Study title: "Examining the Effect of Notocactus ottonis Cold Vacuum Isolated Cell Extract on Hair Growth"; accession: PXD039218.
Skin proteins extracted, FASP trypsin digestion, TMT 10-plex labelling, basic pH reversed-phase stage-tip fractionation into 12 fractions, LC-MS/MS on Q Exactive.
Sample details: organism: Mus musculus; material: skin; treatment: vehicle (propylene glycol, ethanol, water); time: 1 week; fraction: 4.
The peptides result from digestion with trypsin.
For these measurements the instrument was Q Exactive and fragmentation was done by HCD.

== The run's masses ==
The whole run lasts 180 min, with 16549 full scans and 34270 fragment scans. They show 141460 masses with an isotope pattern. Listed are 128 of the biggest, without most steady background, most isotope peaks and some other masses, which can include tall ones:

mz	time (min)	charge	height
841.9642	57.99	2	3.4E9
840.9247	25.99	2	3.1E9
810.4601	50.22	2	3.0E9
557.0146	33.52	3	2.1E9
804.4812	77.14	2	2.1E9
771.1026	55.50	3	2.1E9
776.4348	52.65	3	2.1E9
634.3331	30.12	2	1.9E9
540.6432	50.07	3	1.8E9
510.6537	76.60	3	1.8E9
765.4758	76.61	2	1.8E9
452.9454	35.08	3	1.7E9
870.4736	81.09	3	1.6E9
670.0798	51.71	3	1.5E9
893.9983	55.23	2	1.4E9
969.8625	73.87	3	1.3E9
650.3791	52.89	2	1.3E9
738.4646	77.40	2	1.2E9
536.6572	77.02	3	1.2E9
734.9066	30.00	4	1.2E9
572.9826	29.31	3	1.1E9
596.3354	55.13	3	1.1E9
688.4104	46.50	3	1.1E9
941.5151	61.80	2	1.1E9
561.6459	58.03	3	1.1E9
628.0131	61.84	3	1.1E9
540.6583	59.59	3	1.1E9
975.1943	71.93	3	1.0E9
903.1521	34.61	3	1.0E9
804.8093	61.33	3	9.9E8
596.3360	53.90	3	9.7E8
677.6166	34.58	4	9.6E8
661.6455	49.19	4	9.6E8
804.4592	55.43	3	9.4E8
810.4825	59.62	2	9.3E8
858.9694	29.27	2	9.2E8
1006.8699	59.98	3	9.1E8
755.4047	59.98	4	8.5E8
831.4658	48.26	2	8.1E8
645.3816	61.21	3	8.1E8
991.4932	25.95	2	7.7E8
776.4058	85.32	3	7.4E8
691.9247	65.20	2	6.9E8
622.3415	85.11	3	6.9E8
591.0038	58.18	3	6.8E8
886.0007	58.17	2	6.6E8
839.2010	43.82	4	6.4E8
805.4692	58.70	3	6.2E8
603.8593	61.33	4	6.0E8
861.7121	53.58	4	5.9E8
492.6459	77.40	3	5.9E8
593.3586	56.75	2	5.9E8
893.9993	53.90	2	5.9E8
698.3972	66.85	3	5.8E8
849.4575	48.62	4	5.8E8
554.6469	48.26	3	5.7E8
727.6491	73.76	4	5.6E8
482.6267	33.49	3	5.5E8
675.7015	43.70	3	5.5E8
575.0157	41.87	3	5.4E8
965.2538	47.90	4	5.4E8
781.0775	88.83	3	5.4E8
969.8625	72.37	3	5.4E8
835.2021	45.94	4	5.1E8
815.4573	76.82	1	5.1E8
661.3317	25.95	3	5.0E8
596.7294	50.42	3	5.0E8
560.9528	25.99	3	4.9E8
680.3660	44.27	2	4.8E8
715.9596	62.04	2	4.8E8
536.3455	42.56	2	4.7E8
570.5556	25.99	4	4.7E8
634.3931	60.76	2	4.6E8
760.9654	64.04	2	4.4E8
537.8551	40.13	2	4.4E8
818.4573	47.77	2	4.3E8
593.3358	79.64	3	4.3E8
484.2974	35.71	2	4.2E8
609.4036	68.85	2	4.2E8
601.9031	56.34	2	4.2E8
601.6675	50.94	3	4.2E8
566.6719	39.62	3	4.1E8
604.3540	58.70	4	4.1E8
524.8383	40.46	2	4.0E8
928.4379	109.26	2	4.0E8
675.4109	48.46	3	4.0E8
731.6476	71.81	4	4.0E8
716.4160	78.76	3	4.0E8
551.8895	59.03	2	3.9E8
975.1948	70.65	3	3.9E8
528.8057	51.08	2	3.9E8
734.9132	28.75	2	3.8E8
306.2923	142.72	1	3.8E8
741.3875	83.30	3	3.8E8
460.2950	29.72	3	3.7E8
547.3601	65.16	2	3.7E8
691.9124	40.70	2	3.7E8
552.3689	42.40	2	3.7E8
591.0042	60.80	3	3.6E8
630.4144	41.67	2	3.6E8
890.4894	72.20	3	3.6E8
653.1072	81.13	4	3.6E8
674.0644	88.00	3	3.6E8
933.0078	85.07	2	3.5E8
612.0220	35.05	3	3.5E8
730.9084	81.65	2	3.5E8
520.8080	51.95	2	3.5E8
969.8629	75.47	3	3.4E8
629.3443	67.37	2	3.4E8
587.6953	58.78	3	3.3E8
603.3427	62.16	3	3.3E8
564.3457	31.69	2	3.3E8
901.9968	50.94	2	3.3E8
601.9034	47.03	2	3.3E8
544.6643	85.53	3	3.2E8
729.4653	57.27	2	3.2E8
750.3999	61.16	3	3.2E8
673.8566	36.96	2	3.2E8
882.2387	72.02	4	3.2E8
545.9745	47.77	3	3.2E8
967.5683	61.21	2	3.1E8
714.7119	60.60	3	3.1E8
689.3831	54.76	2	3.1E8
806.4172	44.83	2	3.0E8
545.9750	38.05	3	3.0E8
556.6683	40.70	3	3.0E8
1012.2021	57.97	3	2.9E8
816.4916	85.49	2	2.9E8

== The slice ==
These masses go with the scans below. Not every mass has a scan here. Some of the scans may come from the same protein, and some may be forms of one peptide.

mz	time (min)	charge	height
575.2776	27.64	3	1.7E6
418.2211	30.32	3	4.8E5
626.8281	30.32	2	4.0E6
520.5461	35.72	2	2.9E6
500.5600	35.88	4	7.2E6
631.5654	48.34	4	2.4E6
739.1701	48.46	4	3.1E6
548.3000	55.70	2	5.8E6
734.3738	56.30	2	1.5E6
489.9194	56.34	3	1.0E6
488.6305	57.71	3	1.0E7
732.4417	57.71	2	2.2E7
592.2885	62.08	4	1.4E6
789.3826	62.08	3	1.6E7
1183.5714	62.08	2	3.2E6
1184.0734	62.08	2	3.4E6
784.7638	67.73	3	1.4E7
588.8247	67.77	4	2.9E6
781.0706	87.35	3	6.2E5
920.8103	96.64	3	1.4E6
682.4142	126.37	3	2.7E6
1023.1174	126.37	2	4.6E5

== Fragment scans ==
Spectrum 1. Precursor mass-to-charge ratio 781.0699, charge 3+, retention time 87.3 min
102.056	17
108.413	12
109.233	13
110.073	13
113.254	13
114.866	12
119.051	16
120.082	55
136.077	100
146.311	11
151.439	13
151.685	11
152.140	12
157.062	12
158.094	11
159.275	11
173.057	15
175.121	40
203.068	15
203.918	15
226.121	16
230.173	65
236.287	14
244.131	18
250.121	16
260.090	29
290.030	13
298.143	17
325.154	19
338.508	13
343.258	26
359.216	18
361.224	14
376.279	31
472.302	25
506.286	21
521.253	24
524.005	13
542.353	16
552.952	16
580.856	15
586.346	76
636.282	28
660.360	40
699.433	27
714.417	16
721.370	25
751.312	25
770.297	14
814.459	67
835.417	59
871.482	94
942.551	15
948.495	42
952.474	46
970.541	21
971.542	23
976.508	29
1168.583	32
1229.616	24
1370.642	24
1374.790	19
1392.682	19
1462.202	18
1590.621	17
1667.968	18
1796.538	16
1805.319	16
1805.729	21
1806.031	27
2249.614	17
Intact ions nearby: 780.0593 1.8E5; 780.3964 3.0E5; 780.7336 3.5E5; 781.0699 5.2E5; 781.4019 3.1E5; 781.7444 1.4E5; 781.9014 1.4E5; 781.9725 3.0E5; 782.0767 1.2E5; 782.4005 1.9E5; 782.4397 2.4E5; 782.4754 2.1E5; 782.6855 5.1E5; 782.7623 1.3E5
Interpretation: [TMT6plex]-LENIN[Deamidated]GVSDGYLNSLC[Carbamidomethyl]SVR with an M+1 precursor, 0.90
Source protein: Desmoplakin (Dsp, E9Q557, Mus musculus)
What each peak is: 175.121 y1; 361.224 y3; 521.253 y4; 721.370 y6; 835.417 y7; 948.495 y8; 1168.583 y10; 1370.642 y12; 343.258 b1; 472.302 b2; 586.346 b3; 699.433 b4; 814.459 b5; 871.482 b6; 970.541 b7; 1229.616 b10; 1392.682 b11; 158.094 y1-NH3; 942.551 a7; 173.057 int N[Deamidated]G; 203.068 int SD; 226.121 int GVS-H2O; 244.131 int GVS; 260.090 int SDG; 102.056 imm(E); 136.077 imm(Y); 230.173 intact tag; 971.542 b7 iso1

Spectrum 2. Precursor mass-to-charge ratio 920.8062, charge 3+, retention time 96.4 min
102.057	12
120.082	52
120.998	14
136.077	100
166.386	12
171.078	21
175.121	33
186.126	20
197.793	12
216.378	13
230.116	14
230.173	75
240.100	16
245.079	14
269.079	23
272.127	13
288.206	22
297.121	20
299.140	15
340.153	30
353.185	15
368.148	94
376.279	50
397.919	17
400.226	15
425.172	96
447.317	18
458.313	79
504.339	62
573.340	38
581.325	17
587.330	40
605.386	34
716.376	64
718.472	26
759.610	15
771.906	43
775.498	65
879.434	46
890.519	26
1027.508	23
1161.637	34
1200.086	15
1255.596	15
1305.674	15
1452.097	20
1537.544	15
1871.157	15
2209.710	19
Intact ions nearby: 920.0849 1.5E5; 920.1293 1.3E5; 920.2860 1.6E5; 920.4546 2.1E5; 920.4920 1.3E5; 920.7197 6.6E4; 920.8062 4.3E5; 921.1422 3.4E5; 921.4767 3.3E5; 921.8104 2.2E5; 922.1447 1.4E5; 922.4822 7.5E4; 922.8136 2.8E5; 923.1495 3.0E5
Interpretation: [TMT6plex]-ELDEYFTQANDQM[Oxidation]EIIDGLIR with an M+2 precursor, 0.80
Source protein: Desmoplakin (Dsp, E9Q557, Mus musculus), if the peptide is right
What each peak is: 175.121 y1; 288.206 y2; 458.313 y4; 573.340 y5; 587.330 b3; 716.376 b4; 879.434 b5; 102.057 imm(E); 120.082 imm(F); 136.077 imm(Y); 230.173 intact tag

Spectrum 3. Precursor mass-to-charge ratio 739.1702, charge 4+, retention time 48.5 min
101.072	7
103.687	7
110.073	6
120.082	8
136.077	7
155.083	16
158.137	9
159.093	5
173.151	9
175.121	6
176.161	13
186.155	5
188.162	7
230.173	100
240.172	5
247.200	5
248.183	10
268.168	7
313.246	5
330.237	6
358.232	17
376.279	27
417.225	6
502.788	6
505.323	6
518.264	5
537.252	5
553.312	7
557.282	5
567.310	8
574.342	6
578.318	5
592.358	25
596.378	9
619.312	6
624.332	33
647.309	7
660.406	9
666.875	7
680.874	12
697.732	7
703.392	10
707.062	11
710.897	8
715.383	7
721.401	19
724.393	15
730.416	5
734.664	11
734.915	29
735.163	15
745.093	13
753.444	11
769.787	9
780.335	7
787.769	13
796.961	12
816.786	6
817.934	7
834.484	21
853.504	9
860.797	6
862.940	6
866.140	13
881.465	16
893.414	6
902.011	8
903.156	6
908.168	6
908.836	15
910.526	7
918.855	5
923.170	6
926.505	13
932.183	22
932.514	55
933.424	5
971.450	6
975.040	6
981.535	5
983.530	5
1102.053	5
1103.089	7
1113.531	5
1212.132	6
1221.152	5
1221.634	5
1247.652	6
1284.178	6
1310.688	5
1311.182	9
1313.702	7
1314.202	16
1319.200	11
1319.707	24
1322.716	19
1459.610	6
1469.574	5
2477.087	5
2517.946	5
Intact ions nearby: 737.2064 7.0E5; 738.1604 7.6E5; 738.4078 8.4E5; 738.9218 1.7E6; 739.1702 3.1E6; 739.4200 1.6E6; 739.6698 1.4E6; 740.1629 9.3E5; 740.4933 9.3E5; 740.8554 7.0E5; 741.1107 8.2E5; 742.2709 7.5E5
Interpretation: [TMT6plex]-QC[Carbamidomethyl]EK[TMT6plex]ENLSWQK[TMT6plex]LESEK[TMT6plex] with an M+1 precursor, 0.99
Source protein: Desmoplakin (Dsp, E9Q557, Mus musculus)
What each peak is: 376.279 y1; 505.323 y2; 592.358 y3; 721.401 y4; 834.484 y5; 596.378 y6++; 660.406 y7++; 753.444 y8++; 796.961 y9++; 853.504 y10++; 910.526 y11++; 975.040 y12++; 358.232 b1; 518.264 b2; 647.309 b3; 502.788 b4++; 567.310 b5++; 1247.652 b6; 624.332 b6++; 680.874 b7++; 724.393 b8++; 881.465 b10++; 707.062 b11+++; 787.769 b13+++; 816.786 b14+++; 574.342 y3-H2O; 703.392 y4-H2O; 902.011 y11-NH3++; 715.383 b8-H2O++; 330.237 a1; 619.312 a3; 734.664 precursor-NH3++++; 101.072 imm(Q); 159.093 imm(W); 230.173 intact tag; 734.915 precursor-NH3++++ iso1; 735.163 precursor-NH3++++ iso2

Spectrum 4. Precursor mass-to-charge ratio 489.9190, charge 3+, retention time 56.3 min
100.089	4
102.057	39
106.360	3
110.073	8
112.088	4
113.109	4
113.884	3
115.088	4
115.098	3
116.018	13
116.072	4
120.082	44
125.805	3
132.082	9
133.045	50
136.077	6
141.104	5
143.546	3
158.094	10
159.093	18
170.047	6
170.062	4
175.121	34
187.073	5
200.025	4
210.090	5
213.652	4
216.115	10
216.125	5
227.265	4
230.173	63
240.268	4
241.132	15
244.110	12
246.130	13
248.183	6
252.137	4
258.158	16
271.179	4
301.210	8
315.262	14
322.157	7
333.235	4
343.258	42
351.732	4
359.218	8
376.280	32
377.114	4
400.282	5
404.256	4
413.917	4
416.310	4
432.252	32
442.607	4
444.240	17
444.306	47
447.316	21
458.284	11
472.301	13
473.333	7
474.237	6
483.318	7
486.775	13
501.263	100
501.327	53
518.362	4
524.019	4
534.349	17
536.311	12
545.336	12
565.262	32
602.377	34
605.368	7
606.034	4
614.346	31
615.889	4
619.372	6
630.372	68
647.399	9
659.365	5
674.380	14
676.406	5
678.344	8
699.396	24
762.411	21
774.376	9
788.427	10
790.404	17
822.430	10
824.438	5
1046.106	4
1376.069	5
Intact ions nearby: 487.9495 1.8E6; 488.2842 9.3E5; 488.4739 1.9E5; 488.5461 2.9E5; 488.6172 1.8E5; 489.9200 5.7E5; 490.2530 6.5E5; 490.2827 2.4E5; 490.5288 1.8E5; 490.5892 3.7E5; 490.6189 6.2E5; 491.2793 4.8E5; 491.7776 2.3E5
Interpretation: [TMT6plex]-LTGEC[Carbamidomethyl]LGWM[Oxidation]R, 0.99
Source protein: Desmoplakin (Dsp, E9Q557, Mus musculus)
What each peak is: 175.121 y1; 322.157 y2; 565.262 y4; 678.344 y5; 343.258 b1; 444.306 b2; 501.327 b3; 630.372 b4; 790.404 b5; 158.094 y1-NH3; 258.158 y2-CH4SO; 444.240 y3-CH4SO; 501.263 y4-CH4SO; 614.346 y5-CH4SO; 774.376 y6-CH4SO; 483.318 b3-H2O; 315.262 a1; 416.310 a2; 473.333 a3; 602.377 a4; 762.411 a5; 102.057 imm(E); 112.088 imm(R-NH3); 133.045 imm(C(cam)); 159.093 imm(W); 230.173 intact tag

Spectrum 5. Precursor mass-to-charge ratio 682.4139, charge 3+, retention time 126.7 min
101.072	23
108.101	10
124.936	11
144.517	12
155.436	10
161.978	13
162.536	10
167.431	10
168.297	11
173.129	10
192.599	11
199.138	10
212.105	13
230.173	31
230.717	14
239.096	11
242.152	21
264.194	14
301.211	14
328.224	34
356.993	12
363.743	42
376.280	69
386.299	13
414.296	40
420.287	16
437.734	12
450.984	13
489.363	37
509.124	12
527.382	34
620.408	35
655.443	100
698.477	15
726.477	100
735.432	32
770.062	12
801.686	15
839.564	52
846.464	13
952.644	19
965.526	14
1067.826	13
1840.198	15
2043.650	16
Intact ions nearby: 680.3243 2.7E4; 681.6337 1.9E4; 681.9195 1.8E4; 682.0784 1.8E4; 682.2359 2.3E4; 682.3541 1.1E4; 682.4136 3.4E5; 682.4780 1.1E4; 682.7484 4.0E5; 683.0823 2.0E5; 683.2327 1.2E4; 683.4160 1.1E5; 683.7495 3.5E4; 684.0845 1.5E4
Interpretation: [TMT6plex]-ALLQAILQTEDMLK[TMT6plex], 0.99
Source protein: Desmoplakin (Dsp, E9Q557, Mus musculus)
What each peak is: 376.280 y1; 489.363 y2; 620.408 y3; 735.432 y4; 965.526 y6; 301.211 b1; 414.296 b2; 527.382 b3; 655.443 b4; 726.477 b5; 839.564 b6; 952.644 b7; 846.464 y5-H2O; 386.299 a2; 242.152 int LQ; 101.072 imm(Q); 230.173 intact tag

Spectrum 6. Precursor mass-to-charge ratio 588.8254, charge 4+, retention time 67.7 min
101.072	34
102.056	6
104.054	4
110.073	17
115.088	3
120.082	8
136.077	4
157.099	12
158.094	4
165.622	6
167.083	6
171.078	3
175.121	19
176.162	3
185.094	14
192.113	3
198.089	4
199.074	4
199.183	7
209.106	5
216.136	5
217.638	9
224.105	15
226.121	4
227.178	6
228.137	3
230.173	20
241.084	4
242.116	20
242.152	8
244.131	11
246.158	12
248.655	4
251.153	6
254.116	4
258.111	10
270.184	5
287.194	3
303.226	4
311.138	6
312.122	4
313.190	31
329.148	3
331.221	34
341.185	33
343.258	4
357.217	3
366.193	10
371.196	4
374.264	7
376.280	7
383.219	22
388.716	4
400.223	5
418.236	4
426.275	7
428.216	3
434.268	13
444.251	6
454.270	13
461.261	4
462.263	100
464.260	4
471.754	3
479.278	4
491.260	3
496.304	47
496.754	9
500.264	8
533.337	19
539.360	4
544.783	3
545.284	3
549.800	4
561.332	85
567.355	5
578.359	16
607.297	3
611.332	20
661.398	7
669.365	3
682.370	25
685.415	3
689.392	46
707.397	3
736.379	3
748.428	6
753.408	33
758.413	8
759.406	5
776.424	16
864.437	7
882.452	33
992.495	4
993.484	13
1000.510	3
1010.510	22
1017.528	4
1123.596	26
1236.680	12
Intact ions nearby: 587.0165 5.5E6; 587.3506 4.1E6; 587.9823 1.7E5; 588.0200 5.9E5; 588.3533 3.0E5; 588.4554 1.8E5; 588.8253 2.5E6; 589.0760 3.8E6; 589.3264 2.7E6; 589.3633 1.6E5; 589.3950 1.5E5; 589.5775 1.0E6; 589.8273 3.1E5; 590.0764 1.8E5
Interpretation: [TMT6plex]-TMVQSPSGVILQEAADIHAR, 0.99
Source protein: Desmoplakin (Dsp, E9Q557, Mus musculus)
What each peak is: 175.121 y1; 246.158 y2; 383.219 y3; 192.113 y3++; 496.304 y4; 248.655 y4++; 611.332 y5; 682.370 y6; 753.408 y7; 882.452 y8; 1010.510 y9; 1123.596 y10; 1236.680 y11; 331.221 b1; 462.263 b2; 561.332 b3; 689.392 b4; 776.424 b5; 1017.528 b8; 158.094 y1-NH3; 366.193 y3-NH3; 479.278 y4-NH3; 736.379 y7-NH3; 864.437 y8-H2O; 992.495 y9-H2O; 993.484 y9-NH3; 496.754 y9-H2O++; 444.251 b2-H2O; 758.413 b5-H2O; 759.406 b5-NH3; 1000.510 b8-NH3; 303.226 a1; 434.268 a2; 533.337 a3; 661.398 a4; 748.428 a5; 157.099 int GV; 167.083 int SP-H2O; 185.094 int SP; 199.183 int IL-CO; 209.106 int HA; 224.105 int PSG-H2O; 226.121 int SGV-H2O; 227.178 int IL; 228.137 int VQ; 242.116 int PSG; 242.152 int LQ; 244.131 int SGV; 251.153 int IH; 258.111 int QE; 270.184 int GVI; 311.138 int QEA-H2O; 329.148 int QEA; 341.185 int PSGV; 357.217 int SGVI; 371.196 int LQE; 454.270 int PSGVI; 567.355 int PSGVIL; 101.072 imm(Q); 102.056 imm(E); 104.054 imm(M); 110.073 imm(H); 230.173 intact tag

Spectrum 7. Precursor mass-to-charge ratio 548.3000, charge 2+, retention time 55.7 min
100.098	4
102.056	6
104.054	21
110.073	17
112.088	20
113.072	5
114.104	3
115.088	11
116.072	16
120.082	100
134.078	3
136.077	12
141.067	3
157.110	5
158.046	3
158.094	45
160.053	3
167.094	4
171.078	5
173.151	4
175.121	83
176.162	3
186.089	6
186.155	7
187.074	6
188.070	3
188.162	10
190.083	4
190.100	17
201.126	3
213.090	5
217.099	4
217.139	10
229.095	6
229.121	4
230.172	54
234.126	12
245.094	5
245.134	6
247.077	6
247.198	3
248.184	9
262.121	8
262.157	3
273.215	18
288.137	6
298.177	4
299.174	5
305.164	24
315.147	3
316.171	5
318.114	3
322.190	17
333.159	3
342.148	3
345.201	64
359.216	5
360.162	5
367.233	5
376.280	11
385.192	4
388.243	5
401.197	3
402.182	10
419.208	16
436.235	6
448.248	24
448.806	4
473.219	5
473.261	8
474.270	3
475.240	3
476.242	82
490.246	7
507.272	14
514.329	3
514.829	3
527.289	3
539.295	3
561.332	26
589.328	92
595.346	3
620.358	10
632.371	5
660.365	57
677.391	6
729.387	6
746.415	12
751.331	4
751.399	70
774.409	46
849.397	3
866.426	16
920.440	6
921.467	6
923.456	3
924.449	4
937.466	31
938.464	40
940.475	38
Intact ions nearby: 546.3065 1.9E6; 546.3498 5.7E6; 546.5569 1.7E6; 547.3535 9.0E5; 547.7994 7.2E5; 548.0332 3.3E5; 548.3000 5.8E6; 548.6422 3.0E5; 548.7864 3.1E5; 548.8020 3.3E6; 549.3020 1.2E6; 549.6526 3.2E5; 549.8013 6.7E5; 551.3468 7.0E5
Interpretation: [TMT6plex]-DMLANFR, 0.99
Source protein: Desmoplakin (Dsp, E9Q557, Mus musculus)
What each peak is: 175.121 y1; 322.190 y2; 436.235 y3; 507.272 y4; 620.358 y5; 751.399 y6; 345.201 b1; 476.242 b2; 589.328 b3; 660.365 b4; 774.409 b5; 157.110 y1-H2O; 158.094 y1-NH3; 305.164 y2-NH3; 419.208 y3-NH3; 490.246 y4-NH3; 448.248 a2; 561.332 a3; 632.371 a4; 746.415 a5; 539.295 precursor-H2O++; 186.089 int AN; 217.139 int ML-CO; 234.126 int NF-CO; 245.134 int ML; 262.121 int NF; 299.174 int LAN; 316.171 int MLA; 333.159 int ANF; 104.054 imm(M); 112.088 imm(R-NH3); 120.082 imm(F); 230.172 intact tag

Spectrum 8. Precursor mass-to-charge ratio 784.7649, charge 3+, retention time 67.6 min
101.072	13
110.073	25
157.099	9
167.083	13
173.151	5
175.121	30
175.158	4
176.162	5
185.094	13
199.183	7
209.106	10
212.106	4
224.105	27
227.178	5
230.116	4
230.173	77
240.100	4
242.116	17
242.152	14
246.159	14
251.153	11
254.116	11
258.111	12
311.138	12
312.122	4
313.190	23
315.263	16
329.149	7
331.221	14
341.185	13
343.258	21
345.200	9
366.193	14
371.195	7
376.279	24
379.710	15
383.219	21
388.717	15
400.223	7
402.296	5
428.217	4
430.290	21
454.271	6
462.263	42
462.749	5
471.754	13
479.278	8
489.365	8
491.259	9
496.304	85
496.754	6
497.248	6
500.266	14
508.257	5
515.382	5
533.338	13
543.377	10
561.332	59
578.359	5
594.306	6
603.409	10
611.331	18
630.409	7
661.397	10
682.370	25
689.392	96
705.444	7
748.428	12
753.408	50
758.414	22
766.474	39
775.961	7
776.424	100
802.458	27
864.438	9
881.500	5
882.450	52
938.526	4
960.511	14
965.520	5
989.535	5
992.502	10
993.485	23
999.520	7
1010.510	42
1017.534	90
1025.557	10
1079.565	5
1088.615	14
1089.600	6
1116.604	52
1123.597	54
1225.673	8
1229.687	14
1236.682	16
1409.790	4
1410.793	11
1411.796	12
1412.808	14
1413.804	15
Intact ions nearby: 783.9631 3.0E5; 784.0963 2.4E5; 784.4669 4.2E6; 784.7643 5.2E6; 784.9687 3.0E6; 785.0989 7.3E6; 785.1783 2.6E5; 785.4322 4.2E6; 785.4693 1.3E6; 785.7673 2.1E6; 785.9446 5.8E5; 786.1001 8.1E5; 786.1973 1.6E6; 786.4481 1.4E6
Same neutral mass as scan 6, at another charge and at about the same time. The peaks in common include scan 6's y4, y5, y6, y7, y8, y9, y10 and y11.
Interpretation: [TMT6plex]-TMVQSPSGVILQEAADIHAR, 0.99
Source protein: Desmoplakin (Dsp, E9Q557, Mus musculus)
What each peak is: 175.121 y1; 246.159 y2; 383.219 y3; 496.304 y4; 611.331 y5; 682.370 y6; 753.408 y7; 882.450 y8; 1010.510 y9; 1123.597 y10; 1236.682 y11; 331.221 b1; 462.263 b2; 561.332 b3; 689.392 b4; 776.424 b5; 960.511 b7; 1017.534 b8; 1116.604 b9; 1229.687 b10; 366.193 y3-NH3; 479.278 y4-NH3; 594.306 y5-NH3; 864.438 y8-H2O; 992.502 y9-H2O; 993.485 y9-NH3; 496.754 y9-H2O++; 497.248 y9-NH3++; 758.414 b5-H2O; 999.520 b8-H2O; 533.338 a3; 661.397 a4; 748.428 a5; 989.535 a8; 1088.615 a9; 157.099 int GV; 167.083 int SP-H2O; 185.094 int SP; 199.183 int IL-CO; 209.106 int HA; 224.105 int PSG-H2O; 227.178 int IL; 230.116 int QE-CO; 240.100 int QE-H2O; 242.116 int PSG; 242.152 int LQ; 251.153 int IH; 258.111 int QE; 311.138 int QEA-H2O; 329.149 int QEA; 341.185 int PSGV; 371.195 int LQE; 454.271 int PSGVI; 101.072 imm(Q); 110.073 imm(H); 230.173 intact tag

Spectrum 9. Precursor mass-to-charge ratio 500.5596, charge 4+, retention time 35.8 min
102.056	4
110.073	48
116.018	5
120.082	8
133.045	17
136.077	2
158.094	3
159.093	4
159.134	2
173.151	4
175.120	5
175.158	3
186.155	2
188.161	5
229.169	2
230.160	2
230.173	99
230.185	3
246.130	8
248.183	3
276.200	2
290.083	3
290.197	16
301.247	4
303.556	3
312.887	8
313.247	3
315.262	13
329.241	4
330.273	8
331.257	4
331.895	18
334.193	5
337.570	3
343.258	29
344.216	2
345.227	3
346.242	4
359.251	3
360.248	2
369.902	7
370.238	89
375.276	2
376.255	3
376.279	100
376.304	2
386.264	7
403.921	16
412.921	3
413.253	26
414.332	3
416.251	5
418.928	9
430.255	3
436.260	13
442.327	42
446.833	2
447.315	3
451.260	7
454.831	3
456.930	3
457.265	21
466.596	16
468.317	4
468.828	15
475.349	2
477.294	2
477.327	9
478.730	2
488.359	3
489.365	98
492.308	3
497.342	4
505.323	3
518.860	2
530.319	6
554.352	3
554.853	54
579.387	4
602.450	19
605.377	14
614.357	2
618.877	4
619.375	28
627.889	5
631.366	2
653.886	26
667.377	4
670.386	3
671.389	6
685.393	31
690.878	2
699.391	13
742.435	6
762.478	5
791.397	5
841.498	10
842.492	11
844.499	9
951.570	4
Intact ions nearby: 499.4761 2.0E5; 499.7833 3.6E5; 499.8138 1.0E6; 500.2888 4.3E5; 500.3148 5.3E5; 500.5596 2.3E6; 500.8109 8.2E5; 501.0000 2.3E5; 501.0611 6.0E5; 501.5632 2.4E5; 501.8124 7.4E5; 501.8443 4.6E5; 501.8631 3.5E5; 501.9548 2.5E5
Interpretation: [TMT6plex]-IVHK[TMT6plex]GDEC[Carbamidomethyl]ILK[TMT6plex], 0.99
Source protein: Desmoplakin (Dsp, E9Q557, Mus musculus)
What each peak is: 376.279 y1; 489.365 y2; 602.450 y3; 762.478 y4; 343.258 b1; 442.327 b2; 579.387 b3; 290.197 b3++; 468.828 b4++; 312.887 b4+++; 497.342 b5++; 331.895 b5+++; 554.853 b6++; 370.238 b6+++; 619.375 b7++; 413.253 b7+++; 699.391 b8++; 466.596 b8+++; 359.251 y1-NH3; 690.878 b8-NH3++; 315.262 a1; 414.332 a2; 290.083 int EC[Carbamidomethyl]; 530.319 int K[TMT6plex]GD; 667.377 int HK[TMT6plex]GD; 102.056 imm(E); 110.073 imm(H); 133.045 imm(C(cam)); 230.173 intact tag

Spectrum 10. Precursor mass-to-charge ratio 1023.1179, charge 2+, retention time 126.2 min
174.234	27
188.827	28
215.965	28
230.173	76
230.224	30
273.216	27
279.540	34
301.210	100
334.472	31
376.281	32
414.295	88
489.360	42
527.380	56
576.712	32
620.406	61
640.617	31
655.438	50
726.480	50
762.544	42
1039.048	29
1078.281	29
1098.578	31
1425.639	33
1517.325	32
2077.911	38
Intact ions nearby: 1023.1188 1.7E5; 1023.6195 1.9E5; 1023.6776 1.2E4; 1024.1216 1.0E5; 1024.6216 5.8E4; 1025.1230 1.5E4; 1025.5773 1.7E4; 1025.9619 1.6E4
Same neutral mass as scan 5, at another charge and at about the same time. Shared peaks include scan 5's b1, b2, b3, b4, b5, y1, y2 and y3.
Interpretation: [TMT6plex]-ALLQAILQTEDMLK[TMT6plex], 0.99
Source protein: Desmoplakin (Dsp, E9Q557, Mus musculus)
What each peak is: 376.281 y1; 489.360 y2; 620.406 y3; 301.210 b1; 414.295 b2; 527.380 b3; 655.438 b4; 726.480 b5; 273.216 a1; 230.173 intact tag

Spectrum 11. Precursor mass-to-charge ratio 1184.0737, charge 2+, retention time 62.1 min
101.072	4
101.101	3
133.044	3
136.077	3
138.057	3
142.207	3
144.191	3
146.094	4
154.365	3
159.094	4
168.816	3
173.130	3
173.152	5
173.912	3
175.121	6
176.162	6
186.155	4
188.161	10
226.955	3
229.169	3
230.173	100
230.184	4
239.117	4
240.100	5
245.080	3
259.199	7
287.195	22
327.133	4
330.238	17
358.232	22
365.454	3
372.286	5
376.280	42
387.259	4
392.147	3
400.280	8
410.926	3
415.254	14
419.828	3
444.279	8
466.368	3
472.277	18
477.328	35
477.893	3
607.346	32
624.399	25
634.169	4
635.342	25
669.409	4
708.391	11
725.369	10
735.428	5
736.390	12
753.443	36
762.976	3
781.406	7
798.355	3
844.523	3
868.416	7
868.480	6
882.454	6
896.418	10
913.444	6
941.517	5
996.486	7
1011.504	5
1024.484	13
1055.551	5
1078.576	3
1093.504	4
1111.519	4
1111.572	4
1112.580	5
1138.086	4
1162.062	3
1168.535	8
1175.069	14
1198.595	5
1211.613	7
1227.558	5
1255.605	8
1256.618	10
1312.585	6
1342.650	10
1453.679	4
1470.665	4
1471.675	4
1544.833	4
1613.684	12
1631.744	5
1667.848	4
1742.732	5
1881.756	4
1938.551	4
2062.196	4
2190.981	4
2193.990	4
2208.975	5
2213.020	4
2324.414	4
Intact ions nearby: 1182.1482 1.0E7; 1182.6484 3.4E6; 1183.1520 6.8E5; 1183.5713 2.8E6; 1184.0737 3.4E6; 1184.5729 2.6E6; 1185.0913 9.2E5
Interpretation: [TMT6plex]-GAGGYTC[Carbamidomethyl]QSGSGWDEFTK[TMT6plex] with an M+1 precursor, 0.99
Source protein: Desmoplakin (Dsp, E9Q557, Mus musculus)
What each peak is: 376.280 y1; 477.328 y2; 624.399 y3; 753.443 y4; 1111.572 y7; 1198.595 y8; 1342.650 y10; 287.195 b1; 358.232 b2; 415.254 b3; 472.277 b4; 635.342 b5; 736.390 b6; 896.418 b7; 1024.484 b8; 1111.519 b9; 1168.535 b10; 1312.585 b12; 1742.732 b15; 735.428 y4-H2O; 1453.679 y11-NH3; 1093.504 b9-H2O; 259.199 a1; 330.238 a2; 387.259 a3; 444.279 a4; 607.346 a5; 708.391 a6; 996.486 a8; 1175.069 precursor-NH3++; 245.080 int DE; 392.147 int DEF; 101.072 imm(Q); 133.044 imm(C(cam)); 136.077 imm(Y); 159.094 imm(W); 230.173 intact tag; 1112.580 y7 iso1

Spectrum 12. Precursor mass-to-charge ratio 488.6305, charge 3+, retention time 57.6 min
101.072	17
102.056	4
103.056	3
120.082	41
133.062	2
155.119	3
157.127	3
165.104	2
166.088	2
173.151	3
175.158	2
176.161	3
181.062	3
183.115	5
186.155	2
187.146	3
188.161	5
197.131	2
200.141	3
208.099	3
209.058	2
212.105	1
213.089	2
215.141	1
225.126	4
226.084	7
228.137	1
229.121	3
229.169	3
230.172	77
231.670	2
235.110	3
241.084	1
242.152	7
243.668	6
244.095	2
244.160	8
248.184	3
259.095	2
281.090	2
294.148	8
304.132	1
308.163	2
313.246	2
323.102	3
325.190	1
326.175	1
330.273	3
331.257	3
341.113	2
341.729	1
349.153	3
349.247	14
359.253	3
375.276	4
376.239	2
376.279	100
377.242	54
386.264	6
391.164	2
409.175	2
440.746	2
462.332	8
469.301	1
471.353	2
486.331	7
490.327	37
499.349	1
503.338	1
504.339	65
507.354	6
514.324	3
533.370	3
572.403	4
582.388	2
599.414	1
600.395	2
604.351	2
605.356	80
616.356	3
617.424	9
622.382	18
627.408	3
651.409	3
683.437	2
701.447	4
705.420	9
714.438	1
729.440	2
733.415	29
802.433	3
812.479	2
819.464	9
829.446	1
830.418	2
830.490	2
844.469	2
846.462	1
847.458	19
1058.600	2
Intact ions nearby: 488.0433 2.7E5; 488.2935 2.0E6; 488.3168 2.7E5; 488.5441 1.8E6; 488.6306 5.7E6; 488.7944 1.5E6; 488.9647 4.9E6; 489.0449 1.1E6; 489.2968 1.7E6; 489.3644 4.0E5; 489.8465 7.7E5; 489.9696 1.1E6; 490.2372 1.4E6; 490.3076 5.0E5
Interpretation: [TMT6plex]-FLDQNLQK[TMT6plex], 0.99
Source protein: Desmoplakin (Dsp, E9Q557, Mus musculus)
What each peak is: 376.279 y1; 504.339 y2; 617.424 y3; 377.242 b1; 490.327 b2; 605.356 b3; 733.415 b4; 847.458 b5; 359.253 y1-NH3; 486.331 y2-H2O; 244.160 y2-NH3++; 599.414 y3-H2O; 600.395 y3-NH3; 714.438 y4-NH3; 829.446 b5-H2O; 349.247 a1; 462.332 a2; 705.420 a4; 819.464 a5; 200.141 int NL-CO; 228.137 int NL; 229.121 int LD; 242.152 int LQ; 244.095 int DQ; 101.072 imm(Q); 120.082 imm(F); 230.172 intact tag

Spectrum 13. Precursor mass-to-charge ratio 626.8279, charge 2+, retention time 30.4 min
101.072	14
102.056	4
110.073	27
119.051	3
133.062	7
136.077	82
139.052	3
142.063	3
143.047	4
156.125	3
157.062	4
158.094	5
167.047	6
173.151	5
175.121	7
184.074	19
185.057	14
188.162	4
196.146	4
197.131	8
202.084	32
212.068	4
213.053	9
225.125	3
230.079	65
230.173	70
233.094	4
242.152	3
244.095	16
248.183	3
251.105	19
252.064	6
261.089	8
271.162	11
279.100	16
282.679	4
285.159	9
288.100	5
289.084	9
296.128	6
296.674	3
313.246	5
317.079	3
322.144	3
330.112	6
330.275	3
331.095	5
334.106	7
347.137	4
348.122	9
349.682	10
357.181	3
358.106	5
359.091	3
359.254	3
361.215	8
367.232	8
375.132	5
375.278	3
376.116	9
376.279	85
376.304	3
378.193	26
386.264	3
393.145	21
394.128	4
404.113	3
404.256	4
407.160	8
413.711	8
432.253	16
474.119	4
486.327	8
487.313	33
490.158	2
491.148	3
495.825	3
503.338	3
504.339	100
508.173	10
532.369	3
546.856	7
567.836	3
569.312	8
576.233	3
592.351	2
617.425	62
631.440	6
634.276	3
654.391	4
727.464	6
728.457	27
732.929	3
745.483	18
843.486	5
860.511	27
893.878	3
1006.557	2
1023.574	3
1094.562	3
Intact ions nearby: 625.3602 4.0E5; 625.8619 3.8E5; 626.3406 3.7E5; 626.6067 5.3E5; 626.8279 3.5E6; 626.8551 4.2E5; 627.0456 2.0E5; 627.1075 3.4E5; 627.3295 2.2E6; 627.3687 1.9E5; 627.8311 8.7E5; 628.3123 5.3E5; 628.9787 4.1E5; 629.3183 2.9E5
Interpretation: NDYDQLQK[TMT6plex], 0.99
Source protein: Desmoplakin (Dsp, E9Q557, Mus musculus)
What each peak is: 376.279 y1; 504.339 y2; 617.425 y3; 745.483 y4; 860.511 y5; 1023.574 y6; 230.079 b2; 393.145 b3; 508.173 b4; 359.254 y1-NH3; 486.327 y2-H2O; 487.313 y2-NH3; 728.457 y4-NH3; 843.486 y5-NH3; 1006.557 y6-NH3; 212.068 b2-H2O; 213.053 b2-NH3; 375.132 b3-H2O; 376.116 b3-NH3; 490.158 b4-H2O; 491.148 b4-NH3; 202.084 a2; 242.152 int QL; 244.095 int DQ; 251.105 int DY-CO; 279.100 int DY; 357.181 int DQL; 394.128 int DYD; 407.160 int YDQ; 101.072 imm(Q); 136.077 imm(Y); 230.173 intact tag

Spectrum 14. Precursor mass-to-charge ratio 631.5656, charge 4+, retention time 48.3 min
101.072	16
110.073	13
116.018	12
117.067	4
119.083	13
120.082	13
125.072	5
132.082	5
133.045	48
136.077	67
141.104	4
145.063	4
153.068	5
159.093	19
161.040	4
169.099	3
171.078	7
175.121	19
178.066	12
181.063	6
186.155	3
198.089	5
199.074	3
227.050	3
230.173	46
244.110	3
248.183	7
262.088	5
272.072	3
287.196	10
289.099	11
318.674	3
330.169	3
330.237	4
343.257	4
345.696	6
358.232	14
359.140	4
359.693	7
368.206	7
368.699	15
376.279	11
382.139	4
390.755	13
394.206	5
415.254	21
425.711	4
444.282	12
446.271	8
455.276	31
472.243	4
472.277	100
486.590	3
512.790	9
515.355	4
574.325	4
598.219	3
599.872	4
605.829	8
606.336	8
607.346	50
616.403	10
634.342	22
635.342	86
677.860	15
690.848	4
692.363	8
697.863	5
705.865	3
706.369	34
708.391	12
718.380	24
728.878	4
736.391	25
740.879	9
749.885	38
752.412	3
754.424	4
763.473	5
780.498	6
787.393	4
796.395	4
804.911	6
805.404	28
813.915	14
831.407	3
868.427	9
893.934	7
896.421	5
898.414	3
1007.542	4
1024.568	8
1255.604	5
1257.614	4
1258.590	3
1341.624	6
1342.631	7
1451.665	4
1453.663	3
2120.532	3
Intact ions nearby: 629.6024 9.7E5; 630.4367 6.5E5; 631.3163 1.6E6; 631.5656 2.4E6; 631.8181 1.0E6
Interpretation: [TMT6plex]-GAGGYTC[Carbamidomethyl]QSGSGWDEFTK[TMT6plex]R with an M+1 precursor, 0.99
Source protein: Desmoplakin (Dsp, E9Q557, Mus musculus)
What each peak is: 175.121 y1; 780.498 y4; 390.755 y4++; 455.276 y5++; 1024.568 y6; 512.790 y6++; 605.829 y7++; 634.342 y8++; 677.860 y9++; 706.369 y10++; 749.885 y11++; 813.915 y12++; 893.934 y13++; 287.196 b1; 358.232 b2; 415.254 b3; 472.277 b4; 635.342 b5; 736.391 b6; 896.421 b7; 515.355 y2-NH3; 616.403 y3-NH3; 763.473 y4-NH3; 446.271 y5-H2O++; 1007.542 y6-NH3; 697.863 y10-NH3++; 740.879 y11-H2O++; 804.911 y12-H2O++; 805.404 y12-NH3++; 718.380 b6-H2O; 330.237 a2; 444.282 a4; 607.346 a5; 708.391 a6; 868.427 a7; 117.067 int SG-CO; 145.063 int SG; 244.110 int GW; 262.088 int TC[Carbamidomethyl]; 289.099 int C[Carbamidomethyl]Q; 359.140 int GWD; 101.072 imm(Q); 120.082 imm(F); 133.045 imm(C(cam)); 136.077 imm(Y); 159.093 imm(W); 230.173 intact tag; 606.336 y7++ iso1

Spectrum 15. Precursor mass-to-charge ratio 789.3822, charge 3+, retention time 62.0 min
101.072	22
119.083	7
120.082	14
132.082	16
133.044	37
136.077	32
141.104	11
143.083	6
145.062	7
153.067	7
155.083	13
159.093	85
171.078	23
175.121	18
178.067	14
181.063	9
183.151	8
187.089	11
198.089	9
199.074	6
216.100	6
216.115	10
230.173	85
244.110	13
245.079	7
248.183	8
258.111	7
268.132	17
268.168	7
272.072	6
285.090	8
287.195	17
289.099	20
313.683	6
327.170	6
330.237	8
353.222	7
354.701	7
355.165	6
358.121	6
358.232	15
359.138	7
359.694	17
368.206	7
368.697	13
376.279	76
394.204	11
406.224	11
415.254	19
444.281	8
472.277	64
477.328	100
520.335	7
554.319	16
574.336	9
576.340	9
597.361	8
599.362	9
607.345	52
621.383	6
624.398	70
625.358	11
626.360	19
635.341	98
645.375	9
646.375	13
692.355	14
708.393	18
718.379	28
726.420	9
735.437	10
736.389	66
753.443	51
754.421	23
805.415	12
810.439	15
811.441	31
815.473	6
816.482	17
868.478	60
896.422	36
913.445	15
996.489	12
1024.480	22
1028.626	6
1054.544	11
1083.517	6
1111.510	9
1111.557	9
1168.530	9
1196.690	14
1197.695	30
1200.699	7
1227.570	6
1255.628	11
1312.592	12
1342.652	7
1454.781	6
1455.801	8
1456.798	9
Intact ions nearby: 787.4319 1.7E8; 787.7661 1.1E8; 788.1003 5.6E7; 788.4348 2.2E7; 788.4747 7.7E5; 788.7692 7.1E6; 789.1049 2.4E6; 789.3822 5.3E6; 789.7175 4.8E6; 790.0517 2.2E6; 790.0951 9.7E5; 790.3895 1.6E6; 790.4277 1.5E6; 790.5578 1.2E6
Interpretation: [TMT6plex]-GAGGYTC[Carbamidomethyl]QSGSGWDEFTK[TMT6plex], 0.99
Source protein: Desmoplakin (Dsp, E9Q557, Mus musculus)
What each peak is: 376.279 y1; 477.328 y2; 624.398 y3; 753.443 y4; 868.478 y5; 1054.544 y6; 1255.628 y9; 1342.652 y10; 287.195 b1; 358.232 b2; 415.254 b3; 472.277 b4; 635.341 b5; 736.389 b6; 896.422 b7; 1024.480 b8; 1111.510 b9; 1168.530 b10; 1312.592 b12; 735.437 y4-H2O; 718.379 b6-H2O; 330.237 a2; 444.281 a4; 607.345 a5; 708.393 a6; 996.489 a8; 1083.517 a9; 145.062 int SG; 198.089 int QS-H2O; 216.100 int QS; 216.115 int GW-CO; 244.110 int GW; 245.079 int DE; 289.099 int C[Carbamidomethyl]Q; 359.138 int GWD; 101.072 imm(Q); 120.082 imm(F); 133.044 imm(C(cam)); 136.077 imm(Y); 159.093 imm(W); 230.173 intact tag

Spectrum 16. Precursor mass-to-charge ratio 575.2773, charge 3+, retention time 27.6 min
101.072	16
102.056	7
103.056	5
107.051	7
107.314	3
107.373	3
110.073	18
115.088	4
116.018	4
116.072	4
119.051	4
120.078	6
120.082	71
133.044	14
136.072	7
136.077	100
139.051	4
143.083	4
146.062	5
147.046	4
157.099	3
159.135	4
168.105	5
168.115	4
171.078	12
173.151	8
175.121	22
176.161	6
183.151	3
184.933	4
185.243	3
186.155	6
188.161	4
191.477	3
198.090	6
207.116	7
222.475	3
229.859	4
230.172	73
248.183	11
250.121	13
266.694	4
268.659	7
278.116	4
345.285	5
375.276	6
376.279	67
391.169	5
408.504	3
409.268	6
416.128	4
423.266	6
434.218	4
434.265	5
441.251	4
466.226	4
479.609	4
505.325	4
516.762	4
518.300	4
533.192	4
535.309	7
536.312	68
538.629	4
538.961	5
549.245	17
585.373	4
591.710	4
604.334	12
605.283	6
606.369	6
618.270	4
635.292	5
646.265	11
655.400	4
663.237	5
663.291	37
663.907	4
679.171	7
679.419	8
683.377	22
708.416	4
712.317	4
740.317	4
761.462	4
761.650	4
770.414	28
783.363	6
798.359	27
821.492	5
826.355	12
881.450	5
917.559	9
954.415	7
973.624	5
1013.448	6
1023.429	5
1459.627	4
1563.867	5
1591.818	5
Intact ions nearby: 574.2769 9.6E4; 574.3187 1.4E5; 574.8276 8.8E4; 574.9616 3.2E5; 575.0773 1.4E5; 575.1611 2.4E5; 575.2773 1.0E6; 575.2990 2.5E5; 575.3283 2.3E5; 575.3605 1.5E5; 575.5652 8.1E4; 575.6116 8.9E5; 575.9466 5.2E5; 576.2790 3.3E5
Interpretation: NYRDNYQSFC[Carbamidomethyl]K[TMT6plex], 0.99
Source protein: Desmoplakin (Dsp, E9Q557, Mus musculus)
What each peak is: 376.279 y1; 536.312 y2; 268.659 y2++; 683.377 y3; 770.414 y4; 278.116 b2; 434.218 b3; 549.245 b4; 663.291 b5; 826.355 b6; 954.415 b7; 518.300 y2-H2O; 881.450 y5-NH3; 646.265 b5-NH3; 1023.429 b8-H2O; 250.121 a2; 635.292 a5; 798.359 a6; 101.072 imm(Q); 120.082 imm(F); 133.044 imm(C(cam)); 136.077 imm(Y); 230.172 intact tag

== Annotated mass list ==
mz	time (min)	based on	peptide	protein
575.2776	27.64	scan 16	NYRDNYQSFC[Carbamidomethyl]K[TMT6plex]	Dsp
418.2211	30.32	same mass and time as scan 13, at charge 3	NDYDQLQK[TMT6plex]	Dsp
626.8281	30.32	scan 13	NDYDQLQK[TMT6plex]	Dsp
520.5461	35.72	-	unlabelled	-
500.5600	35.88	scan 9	[TMT6plex]-IVHK[TMT6plex]GDEC[Carbamidomethyl]ILK[TMT6plex]	Dsp
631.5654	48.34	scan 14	[TMT6plex]-GAGGYTC[Carbamidomethyl]QSGSGWDEFTK[TMT6plex]R with an M+1 precursor	Dsp
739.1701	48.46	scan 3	[TMT6plex]-QC[Carbamidomethyl]EK[TMT6plex]ENLSWQK[TMT6plex]LESEK[TMT6plex] with an M+1 precursor	Dsp
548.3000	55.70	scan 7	[TMT6plex]-DMLANFR	Dsp
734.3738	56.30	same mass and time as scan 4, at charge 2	[TMT6plex]-LTGEC[Carbamidomethyl]LGWM[Oxidation]R	Dsp
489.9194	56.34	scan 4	[TMT6plex]-LTGEC[Carbamidomethyl]LGWM[Oxidation]R	Dsp
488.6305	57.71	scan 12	[TMT6plex]-FLDQNLQK[TMT6plex]	Dsp
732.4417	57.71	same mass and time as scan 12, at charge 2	[TMT6plex]-FLDQNLQK[TMT6plex]	Dsp
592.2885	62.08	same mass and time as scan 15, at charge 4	[TMT6plex]-GAGGYTC[Carbamidomethyl]QSGSGWDEFTK[TMT6plex]	Dsp
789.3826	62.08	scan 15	[TMT6plex]-GAGGYTC[Carbamidomethyl]QSGSGWDEFTK[TMT6plex]	Dsp
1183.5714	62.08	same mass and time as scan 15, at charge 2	[TMT6plex]-GAGGYTC[Carbamidomethyl]QSGSGWDEFTK[TMT6plex]	Dsp
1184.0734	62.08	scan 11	[TMT6plex]-GAGGYTC[Carbamidomethyl]QSGSGWDEFTK[TMT6plex] with an M+1 precursor	Dsp
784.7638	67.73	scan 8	[TMT6plex]-TMVQSPSGVILQEAADIHAR	Dsp
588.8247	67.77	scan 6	[TMT6plex]-TMVQSPSGVILQEAADIHAR	Dsp
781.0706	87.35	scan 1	[TMT6plex]-LENIN[Deamidated]GVSDGYLNSLC[Carbamidomethyl]SVR with an M+1 precursor	Dsp
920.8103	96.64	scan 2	[TMT6plex]-ELDEYFTQANDQM[Oxidation]EIIDGLIR with an M+2 precursor (uncertain)	Dsp, if the peptide is right
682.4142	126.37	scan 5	[TMT6plex]-ALLQAILQTEDMLK[TMT6plex]	Dsp
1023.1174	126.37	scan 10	[TMT6plex]-ALLQAILQTEDMLK[TMT6plex]	Dsp

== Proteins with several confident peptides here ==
- Scans 1, 3, 4, 5, 6, 7, 8, 9, 10, 11, 12, 13, 14, 15 and 16: 12 peptides of Desmoplakin (Dsp, E9Q557, Mus musculus). These scans cover residues 180-208, 487-497, 740-746, 765-797, 902-912, 995-1014, 1069-1076, 1149-1156 and 1159-1174 of its 2883 residues. Scan 2 may belong here too.